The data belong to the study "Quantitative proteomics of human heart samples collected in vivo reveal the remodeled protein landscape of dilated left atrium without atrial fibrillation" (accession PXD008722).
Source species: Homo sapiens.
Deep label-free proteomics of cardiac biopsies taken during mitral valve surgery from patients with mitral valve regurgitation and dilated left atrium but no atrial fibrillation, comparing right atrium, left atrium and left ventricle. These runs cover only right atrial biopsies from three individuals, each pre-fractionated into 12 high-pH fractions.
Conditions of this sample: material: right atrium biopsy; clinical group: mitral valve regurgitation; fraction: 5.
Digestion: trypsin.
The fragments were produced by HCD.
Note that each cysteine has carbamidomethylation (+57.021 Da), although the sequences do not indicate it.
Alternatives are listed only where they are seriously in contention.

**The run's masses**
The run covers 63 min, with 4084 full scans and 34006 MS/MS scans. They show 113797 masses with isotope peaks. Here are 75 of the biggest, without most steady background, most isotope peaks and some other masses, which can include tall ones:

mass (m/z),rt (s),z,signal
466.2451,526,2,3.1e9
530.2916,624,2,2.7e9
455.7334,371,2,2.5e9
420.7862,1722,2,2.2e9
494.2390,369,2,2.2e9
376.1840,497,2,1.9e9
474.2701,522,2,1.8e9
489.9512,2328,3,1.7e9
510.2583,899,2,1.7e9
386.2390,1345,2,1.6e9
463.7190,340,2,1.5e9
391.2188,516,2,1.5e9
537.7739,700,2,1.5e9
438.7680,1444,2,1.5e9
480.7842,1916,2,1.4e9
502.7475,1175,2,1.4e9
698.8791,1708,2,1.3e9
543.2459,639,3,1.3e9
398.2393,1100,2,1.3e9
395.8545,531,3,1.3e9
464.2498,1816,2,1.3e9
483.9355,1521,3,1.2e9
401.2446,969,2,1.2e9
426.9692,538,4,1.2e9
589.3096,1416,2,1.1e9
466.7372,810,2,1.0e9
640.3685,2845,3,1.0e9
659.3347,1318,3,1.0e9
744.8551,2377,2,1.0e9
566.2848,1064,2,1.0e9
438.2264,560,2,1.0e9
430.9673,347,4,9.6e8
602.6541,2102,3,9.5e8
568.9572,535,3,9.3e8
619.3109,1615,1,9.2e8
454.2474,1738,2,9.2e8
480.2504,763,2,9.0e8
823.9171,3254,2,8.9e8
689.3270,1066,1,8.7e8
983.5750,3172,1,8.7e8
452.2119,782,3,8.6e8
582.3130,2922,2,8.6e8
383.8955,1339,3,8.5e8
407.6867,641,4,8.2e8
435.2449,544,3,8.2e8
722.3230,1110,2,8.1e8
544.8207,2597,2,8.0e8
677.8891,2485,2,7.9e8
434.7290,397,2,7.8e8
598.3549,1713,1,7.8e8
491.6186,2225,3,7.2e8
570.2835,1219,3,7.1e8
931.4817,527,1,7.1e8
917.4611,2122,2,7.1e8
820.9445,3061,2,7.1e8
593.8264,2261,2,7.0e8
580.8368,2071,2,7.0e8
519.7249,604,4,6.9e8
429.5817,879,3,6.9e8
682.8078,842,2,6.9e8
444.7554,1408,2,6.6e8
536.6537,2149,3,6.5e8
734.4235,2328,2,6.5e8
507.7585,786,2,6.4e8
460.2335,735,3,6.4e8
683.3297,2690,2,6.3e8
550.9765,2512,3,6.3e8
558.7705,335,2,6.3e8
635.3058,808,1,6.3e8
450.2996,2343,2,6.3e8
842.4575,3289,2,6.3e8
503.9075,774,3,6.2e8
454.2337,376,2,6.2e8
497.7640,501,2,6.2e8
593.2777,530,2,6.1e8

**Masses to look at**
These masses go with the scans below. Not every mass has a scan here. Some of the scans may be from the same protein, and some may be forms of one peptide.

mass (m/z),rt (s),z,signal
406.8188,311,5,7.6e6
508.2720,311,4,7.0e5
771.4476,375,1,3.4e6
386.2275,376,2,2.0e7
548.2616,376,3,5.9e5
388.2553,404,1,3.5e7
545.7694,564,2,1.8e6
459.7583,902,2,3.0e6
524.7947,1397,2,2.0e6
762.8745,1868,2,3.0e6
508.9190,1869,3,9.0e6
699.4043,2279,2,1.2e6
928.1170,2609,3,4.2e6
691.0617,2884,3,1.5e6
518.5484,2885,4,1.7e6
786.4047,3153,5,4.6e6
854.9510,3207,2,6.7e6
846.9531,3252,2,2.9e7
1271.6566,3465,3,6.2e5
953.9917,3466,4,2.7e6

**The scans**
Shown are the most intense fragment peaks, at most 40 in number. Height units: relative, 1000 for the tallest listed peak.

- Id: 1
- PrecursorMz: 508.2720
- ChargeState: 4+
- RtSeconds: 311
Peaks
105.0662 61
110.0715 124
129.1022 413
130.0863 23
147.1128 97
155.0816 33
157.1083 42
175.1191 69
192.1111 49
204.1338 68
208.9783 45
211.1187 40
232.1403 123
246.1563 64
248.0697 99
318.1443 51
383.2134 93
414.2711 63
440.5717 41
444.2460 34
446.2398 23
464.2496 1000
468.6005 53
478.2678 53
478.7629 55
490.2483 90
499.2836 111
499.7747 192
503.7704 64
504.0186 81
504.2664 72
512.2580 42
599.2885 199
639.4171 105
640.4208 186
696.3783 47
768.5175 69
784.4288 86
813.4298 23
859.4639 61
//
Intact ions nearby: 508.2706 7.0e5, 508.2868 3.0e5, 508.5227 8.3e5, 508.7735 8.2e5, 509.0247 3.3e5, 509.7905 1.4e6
Fragment ions: 175.1191: y1 +R, 246.1563: y2 +A, 383.2134: y3 +H, 192.1111: y3²⁺, 512.2580: y4 +E, 599.2885: y5 +S, 696.3783: b6, 157.1083: y1-H2O, 211.1187: b2-NH3, 503.7704: parent-H2O⁴⁺, 504.0186: parent-NH3⁴⁺, 110.0715: imm H, 504.2664: parent-NH3⁴⁺ isotope
Peptide call: ARPENKQHKQTLSEHAR
Confidence: probable, 90%
From: Atypical kinase COQ8A, mitochondrial (COQ8A, Q8NI60)

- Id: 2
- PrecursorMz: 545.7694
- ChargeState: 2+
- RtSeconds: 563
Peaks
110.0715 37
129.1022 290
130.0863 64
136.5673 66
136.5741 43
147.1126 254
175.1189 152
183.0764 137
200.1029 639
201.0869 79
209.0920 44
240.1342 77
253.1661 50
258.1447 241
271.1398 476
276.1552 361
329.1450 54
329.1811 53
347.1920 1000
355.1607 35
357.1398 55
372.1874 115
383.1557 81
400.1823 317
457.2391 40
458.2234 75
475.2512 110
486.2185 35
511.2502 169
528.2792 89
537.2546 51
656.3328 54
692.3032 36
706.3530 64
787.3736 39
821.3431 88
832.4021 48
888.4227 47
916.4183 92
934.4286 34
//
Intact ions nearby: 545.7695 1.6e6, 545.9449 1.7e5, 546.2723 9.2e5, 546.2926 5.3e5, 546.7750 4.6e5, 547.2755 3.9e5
Fragment ions: 175.1189: y1 +R, 692.3032: y5, 821.3431: y6 +E, 656.3328: b5, 787.3736: b6 +M, 916.4183: b7 +E, 253.1661: b2-NH3, 888.4227: a7, 537.2546: parent-NH3²⁺
Peptide call: LREQEMER
Confidence: probable, 90%
From: Pleckstrin homology-like domain family B member 1 (PHLDB1, Q86UU1) (or a close relative)

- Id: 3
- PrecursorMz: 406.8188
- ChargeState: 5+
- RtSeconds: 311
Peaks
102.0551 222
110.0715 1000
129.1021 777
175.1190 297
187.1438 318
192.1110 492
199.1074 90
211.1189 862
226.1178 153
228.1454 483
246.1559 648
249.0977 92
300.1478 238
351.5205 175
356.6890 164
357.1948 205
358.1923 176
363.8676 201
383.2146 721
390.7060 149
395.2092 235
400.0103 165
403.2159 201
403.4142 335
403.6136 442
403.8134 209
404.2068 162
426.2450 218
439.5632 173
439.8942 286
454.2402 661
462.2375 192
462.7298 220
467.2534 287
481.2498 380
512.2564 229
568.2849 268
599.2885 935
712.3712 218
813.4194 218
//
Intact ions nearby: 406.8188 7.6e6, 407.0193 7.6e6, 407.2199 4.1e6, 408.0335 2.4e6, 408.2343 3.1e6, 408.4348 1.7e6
The same neutral mass as scan 1, at another charge and at about the same time. The peaks in common include scan 1's y1, y2, y3, y3²⁺, y4 and y5.
Fragment ions: 175.1190: y1 +R, 246.1559: y2 +A, 383.2146: y3 +H, 192.1110: y3²⁺, 512.2564: y4 +E, 599.2885: y5 +S, 300.1478: y5²⁺, 712.3712: y6 +L, 356.6890: y6²⁺, 813.4194: y7 +T, 357.1948: y9³⁺ +KQ, 228.1454: b2 +AR, 454.2402: b4 +PE, 568.2849: b5 +N, 481.2498: b8²⁺ +KQH, 363.8676: b9³⁺ +K, 462.2375: y8-H2O²⁺, 462.7298: y8-NH3²⁺, 211.1189: b2-NH3, 404.2068: b7-NH3²⁺, 426.2450: a4, 403.2159: parent-H2O⁵⁺, 403.4142: parent-NH3⁵⁺, 102.0551: imm E, 110.0715: imm H, 403.6136: parent-NH3⁵⁺ isotope, 403.8134: parent-NH3⁵⁺ 2nd isotope
Peptide call: ARPENKQHKQTLSEHAR
Confidence: confident, 99%
From: Atypical kinase COQ8A, mitochondrial (COQ8A, Q8NI60)

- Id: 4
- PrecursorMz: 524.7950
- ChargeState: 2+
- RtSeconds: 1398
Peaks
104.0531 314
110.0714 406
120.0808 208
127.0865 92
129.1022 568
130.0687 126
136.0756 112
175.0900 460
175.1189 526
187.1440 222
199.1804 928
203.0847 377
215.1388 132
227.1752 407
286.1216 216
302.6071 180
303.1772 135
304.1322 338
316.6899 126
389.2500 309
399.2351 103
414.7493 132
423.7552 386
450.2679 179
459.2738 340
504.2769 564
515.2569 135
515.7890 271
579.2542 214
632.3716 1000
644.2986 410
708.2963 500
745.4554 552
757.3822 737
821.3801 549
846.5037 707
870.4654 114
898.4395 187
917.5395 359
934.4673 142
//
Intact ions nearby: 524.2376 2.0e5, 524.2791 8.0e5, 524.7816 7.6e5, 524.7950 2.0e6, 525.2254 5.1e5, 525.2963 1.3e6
Fragment ions: 175.1189: y1 +R, 389.2500: y3 +IT, 504.2769: y4 +D, 632.3716: y5 +K, 316.6899: y5²⁺, 745.4554: y6 +L, 846.5037: y7 +T, 423.7552: y7²⁺, 917.5395: y8 +A, 459.2738: y8²⁺, 203.0847: b2 +MA, 304.1322: b3 +T, 414.7493: y7-H2O²⁺, 450.2679: y8-H2O²⁺, 286.1216: b3-H2O, 175.0900: a2, 515.7890: parent-H2O²⁺, 187.1440: TL-CO internal, 215.1388: TL internal, 104.0531: imm M
Peptide call: MATLKDITR
Confidence: confident, 99%
From: ATP synthase F(1) complex subunit gamma, mitochondrial (ATP5F1C, P36542)

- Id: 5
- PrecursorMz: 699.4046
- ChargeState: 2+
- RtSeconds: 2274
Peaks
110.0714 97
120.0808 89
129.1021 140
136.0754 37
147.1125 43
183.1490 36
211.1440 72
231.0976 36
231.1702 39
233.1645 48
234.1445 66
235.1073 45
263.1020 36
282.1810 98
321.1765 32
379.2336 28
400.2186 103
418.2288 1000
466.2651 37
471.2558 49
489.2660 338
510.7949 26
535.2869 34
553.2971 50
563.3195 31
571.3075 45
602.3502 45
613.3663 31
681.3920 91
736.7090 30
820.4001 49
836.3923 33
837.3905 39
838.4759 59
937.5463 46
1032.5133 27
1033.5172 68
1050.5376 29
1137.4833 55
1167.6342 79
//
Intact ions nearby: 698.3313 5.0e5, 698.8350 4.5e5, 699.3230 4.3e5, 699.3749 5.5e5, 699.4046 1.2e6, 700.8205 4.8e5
Fragment ions: 231.1702: y2 +VL, 613.3663: b6, 838.4759: b8 +PQ, 937.5463: b9 +V, 1167.6342: b11 +TE, 282.1810: b3-NH3, 510.7949: b10-H2O²⁺
Peptide call: KAVVQSPQVTEVL
Confidence: probable, 90%
From: MAP7 domain-containing protein 1 (MAP7D1, Q3KQU3)

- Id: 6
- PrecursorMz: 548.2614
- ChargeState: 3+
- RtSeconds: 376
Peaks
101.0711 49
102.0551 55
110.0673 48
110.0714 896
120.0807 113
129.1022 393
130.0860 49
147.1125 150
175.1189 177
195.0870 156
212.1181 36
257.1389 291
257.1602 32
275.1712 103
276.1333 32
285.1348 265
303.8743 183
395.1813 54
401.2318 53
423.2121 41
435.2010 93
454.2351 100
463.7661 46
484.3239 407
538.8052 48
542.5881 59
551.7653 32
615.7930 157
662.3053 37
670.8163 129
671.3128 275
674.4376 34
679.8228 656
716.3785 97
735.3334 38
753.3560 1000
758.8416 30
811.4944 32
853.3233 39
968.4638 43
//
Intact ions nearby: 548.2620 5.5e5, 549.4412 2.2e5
Fragment ions: 175.1189: y1 +R, 423.2121: y6²⁺, 551.7653: y8²⁺ +QE, 615.7930: y9²⁺ +Q, 679.8228: y10²⁺ +Q, 753.3560: y11²⁺ +F, 285.1348: b2 +HF, 670.8163: y10-H2O²⁺, 671.3128: y10-NH3²⁺, 395.1813: b3-H2O, 257.1389: a2, 542.5881: parent-NH3³⁺, 276.1333: FQ internal, 101.0711: imm Q, 102.0551: imm E, 110.0714: imm H, 120.0807: imm F
Peptide call: HFQQQEQERQER
Confidence: probable, 95%
From: MAP7 domain-containing protein 1 (MAP7D1, Q3KQU3)

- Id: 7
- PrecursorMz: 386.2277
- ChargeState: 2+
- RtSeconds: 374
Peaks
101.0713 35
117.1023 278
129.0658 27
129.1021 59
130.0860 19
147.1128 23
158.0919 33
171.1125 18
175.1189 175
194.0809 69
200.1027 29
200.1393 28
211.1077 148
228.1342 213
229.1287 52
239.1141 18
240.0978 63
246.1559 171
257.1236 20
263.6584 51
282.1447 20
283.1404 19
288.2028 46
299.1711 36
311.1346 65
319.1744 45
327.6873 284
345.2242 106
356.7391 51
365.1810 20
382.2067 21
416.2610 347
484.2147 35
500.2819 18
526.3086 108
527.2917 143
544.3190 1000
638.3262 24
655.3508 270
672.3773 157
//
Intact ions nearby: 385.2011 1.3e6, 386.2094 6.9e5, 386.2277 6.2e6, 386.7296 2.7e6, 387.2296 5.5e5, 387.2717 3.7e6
Fragment ions: 175.1189: y1 +R, 246.1559: y2 +A, 345.2242: y3 +V, 416.2610: y4 +A, 544.3190: y5 +Q, 672.3773: y6 +Q, 228.1342: b2 +VQ, 158.0919: y1-NH3, 229.1287: y2-NH3, 527.2917: y5-NH3, 655.3508: y6-NH3, 211.1077: b2-NH3, 200.1393: a2, 171.1125: AV internal, 200.1027: QA internal, 257.1236: QQ internal, 299.1711: QAV internal, 101.0713: imm Q
Peptide call: VQQAVAR
Confidence: confident, 99%
From: Pyridoxal phosphate homeostasis protein (PLPBP, O94903)

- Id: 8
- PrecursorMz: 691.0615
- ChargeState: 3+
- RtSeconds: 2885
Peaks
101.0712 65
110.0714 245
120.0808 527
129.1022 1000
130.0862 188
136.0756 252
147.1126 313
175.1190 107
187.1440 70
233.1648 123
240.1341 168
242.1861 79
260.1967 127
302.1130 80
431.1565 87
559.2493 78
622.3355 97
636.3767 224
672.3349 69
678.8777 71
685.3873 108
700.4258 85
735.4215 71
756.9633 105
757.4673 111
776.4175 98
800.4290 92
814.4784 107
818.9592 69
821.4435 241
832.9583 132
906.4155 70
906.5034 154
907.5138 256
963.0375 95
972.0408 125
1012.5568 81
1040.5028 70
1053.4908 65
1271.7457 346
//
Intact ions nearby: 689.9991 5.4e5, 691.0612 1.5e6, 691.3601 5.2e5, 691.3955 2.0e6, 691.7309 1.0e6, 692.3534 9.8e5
Fragment ions: 147.1126: y1 +K, 260.1967: y2 +L, 1271.7457: y11, 636.3767: y11²⁺, 700.4258: y12²⁺ +K, 756.9633: y13²⁺ +L, 814.4784: y14²⁺ +D, 907.5138: y15²⁺ +W, 972.0408: y16²⁺ +E, 559.2493: b4, 672.3349: b5 +L, 800.4290: b6 +K, 776.4175: b13²⁺, 832.9583: b14²⁺ +I, 963.0375: b16²⁺ +FL, 129.1022: y1-H2O, 130.0862: y1-NH3, 242.1861: y2-H2O, 240.1341: b2-H2O, 685.3873: parent-NH3³⁺, 302.1130: WD internal, 431.1565: EWD internal, 101.0712: imm Q, 120.0808: imm F, 757.4673: y13²⁺ isotope
Peptide call: KEWDLKPIADRAQIFLK
Confidence: confident, 99%
From: Delta-1-pyrroline-5-carboxylate dehydrogenase, mitochondrial (ALDH4A1, P30038)

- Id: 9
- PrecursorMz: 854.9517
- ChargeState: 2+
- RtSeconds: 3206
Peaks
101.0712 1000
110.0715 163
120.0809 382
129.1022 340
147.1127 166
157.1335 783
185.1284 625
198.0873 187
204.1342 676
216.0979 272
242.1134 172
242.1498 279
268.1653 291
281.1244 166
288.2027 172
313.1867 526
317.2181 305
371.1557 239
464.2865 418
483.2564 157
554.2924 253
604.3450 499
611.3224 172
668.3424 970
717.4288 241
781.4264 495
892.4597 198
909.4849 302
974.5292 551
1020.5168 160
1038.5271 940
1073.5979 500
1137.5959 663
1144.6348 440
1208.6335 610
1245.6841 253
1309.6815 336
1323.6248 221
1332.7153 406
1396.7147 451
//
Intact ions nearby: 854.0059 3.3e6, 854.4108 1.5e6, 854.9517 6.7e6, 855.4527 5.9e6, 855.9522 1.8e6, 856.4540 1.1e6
Fragment ions: 147.1127: y1 +K, 204.1342: y2 +G, 317.2181: y3 +L, 464.2865: y4 +F, 611.3224: y5 +M[Oxidation], 668.3424: y6 +G, 781.4264: y7 +I, 909.4849: y8 +Q, 1038.5271: y9 +E, 1137.5959: y10 +V, 1208.6335: y11 +A, 1309.6815: y12 +T, 1396.7147: y13 +S, 185.1284: b2 +AL, 313.1867: b3 +Q, 129.1022: y1-H2O, 604.3450: y6-CH4SO, 717.4288: y7-CH4SO, 892.4597: y8-NH3, 974.5292: y9-CH4SO, 1020.5168: y9-H2O, 1073.5979: y10-CH4SO, 1144.6348: y11-CH4SO, 1245.6841: y12-CH4SO, 1332.7153: y13-CH4SO, 483.2564: b5-H2O, 554.2924: b6-H2O, 157.1335: a2, 198.0873: QS-H2O internal, 216.0979: QS internal, 242.1498: LQ internal, 101.0712: imm Q, 120.0809: imm F
Peptide call: ALQSTAVEQIGM[Oxidation]FLGK
Confidence: confident, 99%
From: Atypical kinase COQ8A, mitochondrial (COQ8A, Q8NI60)

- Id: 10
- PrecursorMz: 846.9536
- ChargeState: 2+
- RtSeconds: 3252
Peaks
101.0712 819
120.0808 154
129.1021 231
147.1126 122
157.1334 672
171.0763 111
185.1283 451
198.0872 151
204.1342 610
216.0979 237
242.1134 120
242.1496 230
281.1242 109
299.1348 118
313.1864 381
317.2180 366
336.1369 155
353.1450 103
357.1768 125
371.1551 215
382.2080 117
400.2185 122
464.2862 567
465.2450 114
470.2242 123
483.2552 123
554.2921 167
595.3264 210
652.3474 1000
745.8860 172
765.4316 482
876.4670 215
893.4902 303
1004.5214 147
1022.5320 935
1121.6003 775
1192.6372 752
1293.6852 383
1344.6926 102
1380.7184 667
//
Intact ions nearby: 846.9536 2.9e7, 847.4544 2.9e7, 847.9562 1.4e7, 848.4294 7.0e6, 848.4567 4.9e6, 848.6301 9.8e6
Compared with scan 9, the neutral mass is about 16.00 Da lighter. Recurring here: scan 9's b2, b3, y1, y2, y3 and y4. Moved by the same mass: scan 9's y5 to 595.3264, y6 to 652.3474, y7 to 765.4316, y8 to 893.4902, y9 to 1022.5320.
Fragment ions: 147.1126: y1 +K, 204.1342: y2 +G, 317.2180: y3 +L, 464.2862: y4 +F, 595.3264: y5 +M, 652.3474: y6 +G, 765.4316: y7 +I, 893.4902: y8 +Q, 1022.5320: y9 +E, 1121.6003: y10 +V, 1192.6372: y11 +A, 1293.6852: y12 +T, 1380.7184: y13 +S, 185.1283: b2 +AL, 313.1864: b3 +Q, 400.2185: b4 +S, 129.1021: y1-H2O, 876.4670: y8-NH3, 1004.5214: y9-H2O, 745.8860: y14-H2O²⁺, 382.2080: b4-H2O, 483.2552: b5-H2O, 554.2921: b6-H2O, 157.1334: a2, 198.0872: QS-H2O internal, 216.0979: QS internal, 242.1496: LQ internal, 336.1369: GMF internal, 357.1768: VEQ internal, 101.0712: imm Q, 120.0808: imm F
Peptide call: ALQSTAVEQIGMFLGK
Confidence: confident, 99%
From: Atypical kinase COQ8A, mitochondrial (COQ8A, Q8NI60)

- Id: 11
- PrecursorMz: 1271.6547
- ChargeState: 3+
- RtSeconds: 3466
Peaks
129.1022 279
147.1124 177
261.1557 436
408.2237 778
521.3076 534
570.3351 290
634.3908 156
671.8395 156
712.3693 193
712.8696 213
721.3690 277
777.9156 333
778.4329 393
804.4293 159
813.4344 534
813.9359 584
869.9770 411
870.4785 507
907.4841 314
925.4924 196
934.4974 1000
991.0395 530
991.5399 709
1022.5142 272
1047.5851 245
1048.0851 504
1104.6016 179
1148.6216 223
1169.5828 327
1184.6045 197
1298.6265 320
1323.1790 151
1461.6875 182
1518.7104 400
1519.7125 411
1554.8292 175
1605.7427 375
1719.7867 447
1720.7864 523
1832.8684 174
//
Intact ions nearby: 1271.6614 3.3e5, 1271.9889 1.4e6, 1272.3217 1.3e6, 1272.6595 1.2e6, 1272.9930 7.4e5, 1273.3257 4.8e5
Fragment ions: 147.1124: y1 +K, 261.1557: y2 +N, 408.2237: y3 +F, 521.3076: y4 +I, 634.3908: y5 +I, 907.4841: y8 +EGS, 1022.5142: y9 +D, 1169.5828: y10 +F, 1298.6265: y11 +E, 1461.6875: y12 +Y, 1518.7104: y13 +G, 1605.7427: y14 +S, 1719.7867: y15 +N, 1832.8684: y16 +L, 570.3351: b5, 1184.6045: b11, 671.8395: b13²⁺ +AS, 721.3690: b14²⁺ +V, 1554.8292: b15 +I, 777.9156: b15²⁺, 813.4344: b16²⁺ +A, 869.9770: b17²⁺ +L, 934.4974: b18²⁺ +E, 991.0395: b19²⁺ +L, 1047.5851: b20²⁺ +L, 1104.6016: b21²⁺ +N, 129.1022: y1-H2O, 712.3693: b14-H2O²⁺, 804.4293: b16-H2O²⁺, 925.4924: b18-H2O²⁺, 712.8696: b14-H2O²⁺ isotope, 813.9359: b16²⁺ isotope, 870.4785: b17²⁺ isotope, 991.5399: b19²⁺ isotope, 1048.0851: b20²⁺ isotope, 1519.7125: y13 isotope, 1720.7864: y15 isotope
Peptide call: EVGRKPPTFGDASVIALELLNSGYEFDEGSIIFNK
Confidence: confident, 99%
From: ATP synthase F(1) complex subunit gamma, mitochondrial (ATP5F1C, P36542)

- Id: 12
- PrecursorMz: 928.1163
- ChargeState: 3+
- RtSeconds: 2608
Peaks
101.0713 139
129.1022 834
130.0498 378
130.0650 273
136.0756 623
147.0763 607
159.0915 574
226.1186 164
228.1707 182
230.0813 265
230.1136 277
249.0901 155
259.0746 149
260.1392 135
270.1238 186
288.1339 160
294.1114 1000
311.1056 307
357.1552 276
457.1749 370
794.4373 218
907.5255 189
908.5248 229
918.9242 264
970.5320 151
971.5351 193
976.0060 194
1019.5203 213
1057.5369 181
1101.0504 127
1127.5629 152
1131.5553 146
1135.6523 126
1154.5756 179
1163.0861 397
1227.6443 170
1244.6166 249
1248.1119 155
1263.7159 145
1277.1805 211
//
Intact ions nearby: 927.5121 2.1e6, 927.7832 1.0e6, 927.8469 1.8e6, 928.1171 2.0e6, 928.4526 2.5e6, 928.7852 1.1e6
Fragment ions: 147.0763: y1 +Q, 294.1114: y2 +M[Oxidation], 457.1749: y3 +Y, 288.1339: b2 +WT, 1127.5629: b19²⁺, 1163.0861: b20²⁺ +A, 1244.6166: b21²⁺ +Y, 130.0498: y1-NH3, 230.1136: y2-CH4SO, 270.1238: b2-H2O, 357.1552: b3-H2O, 1154.5756: b20-NH3²⁺, 260.1392: a2, 226.1186: PQ internal, 311.1056: YM[Oxidation] internal, 101.0713: imm Q, 136.0756: imm Y, 159.0915: imm W
Peptide call: WTSPQVIKETHKPLGDWSYAYM[Oxidation]Q with an M+1 precursor
Confidence: possible, 60%
Competing matches: other [possible, 40%]
From: Delta-1-pyrroline-5-carboxylate dehydrogenase, mitochondrial (ALDH4A1, P30038), if the peptide is right

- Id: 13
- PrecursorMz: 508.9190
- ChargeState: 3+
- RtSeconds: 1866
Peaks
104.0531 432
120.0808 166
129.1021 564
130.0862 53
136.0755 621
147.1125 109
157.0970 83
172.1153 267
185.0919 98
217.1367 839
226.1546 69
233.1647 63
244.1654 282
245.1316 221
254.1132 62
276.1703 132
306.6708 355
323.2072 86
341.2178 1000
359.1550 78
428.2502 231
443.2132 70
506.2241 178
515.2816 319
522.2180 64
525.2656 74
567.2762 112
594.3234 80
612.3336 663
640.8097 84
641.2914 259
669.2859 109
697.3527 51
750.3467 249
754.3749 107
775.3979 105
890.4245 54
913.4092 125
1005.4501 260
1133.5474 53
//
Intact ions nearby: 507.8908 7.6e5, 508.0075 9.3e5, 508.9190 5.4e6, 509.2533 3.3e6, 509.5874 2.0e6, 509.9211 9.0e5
Fragment ions: 147.1125: y1 +K, 244.1654: y2 +P, 341.2178: y3 +P, 428.2502: y4 +S, 515.2816: y5 +S, 612.3336: y6 +P, 306.6708: y6²⁺, 775.3979: y7 +Y, 890.4245: y8 +D, 1005.4501: y9 +D, 1133.5474: y10 +K, 567.2762: y10²⁺, 640.8097: y11²⁺ +F, 697.3527: y12²⁺ +L, 245.1316: b2 +ML, 750.3467: b6, 913.4092: b7 +Y, 641.2914: b11²⁺, 129.1021: y1-H2O, 130.0862: y1-NH3, 226.1546: y2-H2O, 323.2072: y3-H2O, 594.3234: y6-H2O, 217.1367: a2, 157.0970: PS-CO internal, 185.0919: PS internal, 276.1703: FK internal, 359.1550: KDD internal, 506.2241: FKDD internal, 522.2180: KDDY internal, 104.0531: imm M, 120.0808: imm F, 136.0755: imm Y
Peptide call: MLFKDDYPSSPPK
Confidence: confident, 99%
From: SUMO-conjugating enzyme UBC9 (UBE2I, P63279)

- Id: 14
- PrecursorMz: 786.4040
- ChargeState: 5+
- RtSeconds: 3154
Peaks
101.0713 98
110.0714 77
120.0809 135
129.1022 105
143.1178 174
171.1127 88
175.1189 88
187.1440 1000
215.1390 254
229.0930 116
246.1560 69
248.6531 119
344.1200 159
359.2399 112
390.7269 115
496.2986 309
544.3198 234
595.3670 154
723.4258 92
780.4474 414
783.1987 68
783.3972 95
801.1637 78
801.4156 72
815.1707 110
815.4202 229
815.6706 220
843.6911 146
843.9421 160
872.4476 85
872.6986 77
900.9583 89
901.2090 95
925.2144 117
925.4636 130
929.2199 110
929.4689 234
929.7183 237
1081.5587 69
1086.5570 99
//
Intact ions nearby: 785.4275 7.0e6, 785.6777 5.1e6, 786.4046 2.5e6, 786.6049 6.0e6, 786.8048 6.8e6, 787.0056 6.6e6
Fragment ions: 175.1189: y1 +R, 246.1560: y2 +A, 359.2399: y3 +L, 496.2986: y4 +H, 248.6531: y4²⁺, 595.3670: y5 +V, 723.4258: y6 +Q, 780.4474: y7 +G, 390.7269: y7²⁺, 1081.5587: y19²⁺, 1086.5570: y28³⁺, 215.1390: b2 +TL, 187.1440: a2, 143.1178: LG-CO internal, 171.1127: LG internal, 229.0930: NN internal, 344.1200: NND internal, 101.0713: imm Q, 110.0714: imm H, 120.0809: imm F
Peptide call: TLNNDLGPNWRDKLEYFEERPFAAASIGQVHLAR
Confidence: probable, 90%
From: Atypical kinase COQ8A, mitochondrial (COQ8A, Q8NI60)

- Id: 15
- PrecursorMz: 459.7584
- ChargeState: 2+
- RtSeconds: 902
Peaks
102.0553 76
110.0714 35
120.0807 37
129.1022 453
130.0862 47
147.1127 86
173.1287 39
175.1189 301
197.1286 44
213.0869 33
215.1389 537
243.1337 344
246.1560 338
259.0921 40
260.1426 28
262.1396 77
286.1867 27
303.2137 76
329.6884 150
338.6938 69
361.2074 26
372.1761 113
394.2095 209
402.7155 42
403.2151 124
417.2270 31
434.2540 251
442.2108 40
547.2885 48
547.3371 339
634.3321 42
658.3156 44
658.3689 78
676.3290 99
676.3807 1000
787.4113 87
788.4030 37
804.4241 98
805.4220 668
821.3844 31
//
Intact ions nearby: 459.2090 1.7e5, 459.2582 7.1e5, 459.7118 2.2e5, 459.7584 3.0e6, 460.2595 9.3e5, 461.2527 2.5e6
Fragment ions: 175.1189: y1 +R, 303.2137: y2 +K, 434.2540: y3 +M, 547.3371: y4 +I, 676.3807: y5 +E, 338.6938: y5²⁺, 805.4220: y6 +E, 403.2151: y6²⁺, 243.1337: b2 +LE, 372.1761: b3 +E, 286.1867: y2-NH3, 417.2270: y3-NH3, 658.3689: y5-H2O, 329.6884: y5-H2O²⁺, 787.4113: y6-H2O, 788.4030: y6-NH3, 394.2095: y6-H2O²⁺, 215.1389: a2, 259.0921: EE internal, 260.1426: MK internal, 102.0553: imm E
Peptide call: LEEIMKR
Confidence: probable, 95%
From: MAP7 domain-containing protein 1 (MAP7D1, Q3KQU3) (or a close relative)

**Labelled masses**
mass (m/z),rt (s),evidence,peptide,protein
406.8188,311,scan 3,ARPENKQHKQTLSEHAR,COQ8A
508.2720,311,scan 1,ARPENKQHKQTLSEHAR,COQ8A
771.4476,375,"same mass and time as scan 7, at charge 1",VQQAVAR,PLPBP
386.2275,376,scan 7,VQQAVAR,PLPBP
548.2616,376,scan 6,HFQQQEQERQER,MAP7D1
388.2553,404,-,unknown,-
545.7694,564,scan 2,LREQEMER,PHLDB1 (or a close relative)
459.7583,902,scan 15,LEEIMKR,MAP7D1 (or a close relative)
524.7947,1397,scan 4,MATLKDITR,ATP5F1C
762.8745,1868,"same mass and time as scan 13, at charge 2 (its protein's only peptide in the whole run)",MLFKDDYPSSPPK,UBE2I (rests on one peptide)
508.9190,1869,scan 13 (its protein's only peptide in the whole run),MLFKDDYPSSPPK,UBE2I (rests on one peptide)
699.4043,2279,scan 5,KAVVQSPQVTEVL,MAP7D1
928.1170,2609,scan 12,WTSPQVIKETHKPLGDWSYAYM[Oxidation]Q with an M+1 precursor (uncertain),"ALDH4A1, if the peptide is right"
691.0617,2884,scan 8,KEWDLKPIADRAQIFLK,ALDH4A1
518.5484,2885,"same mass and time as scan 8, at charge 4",KEWDLKPIADRAQIFLK,ALDH4A1
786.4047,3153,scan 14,TLNNDLGPNWRDKLEYFEERPFAAASIGQVHLAR,COQ8A
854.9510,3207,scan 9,ALQSTAVEQIGM[Oxidation]FLGK,COQ8A
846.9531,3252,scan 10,ALQSTAVEQIGMFLGK,COQ8A
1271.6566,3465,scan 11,EVGRKPPTFGDASVIALELLNSGYEFDEGSIIFNK,ATP5F1C
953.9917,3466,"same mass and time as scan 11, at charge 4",EVGRKPPTFGDASVIALELLNSGYEFDEGSIIFNK,ATP5F1C

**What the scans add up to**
- Scans 1, 3, 9, 10 and 14: 3 peptides of Atypical kinase COQ8A, mitochondrial (COQ8A, Q8NI60). These scans cover residues 42-57, 186-202 and 315-348 of its 647 residues.
- Scans 4 and 11: 2 peptides of ATP synthase F(1) complex subunit gamma, mitochondrial (ATP5F1C, P36542). These scans cover residues 25-33 and 155-189 of its 298 residues.
- Scans 5, 6 and 15: 3 peptides of MAP7 domain-containing protein 1 (MAP7D1, Q3KQU3). These scans cover residues 697-708, 712-718 and 829-841 of its 841 residues. 1 of the peptides could also come from a close relative.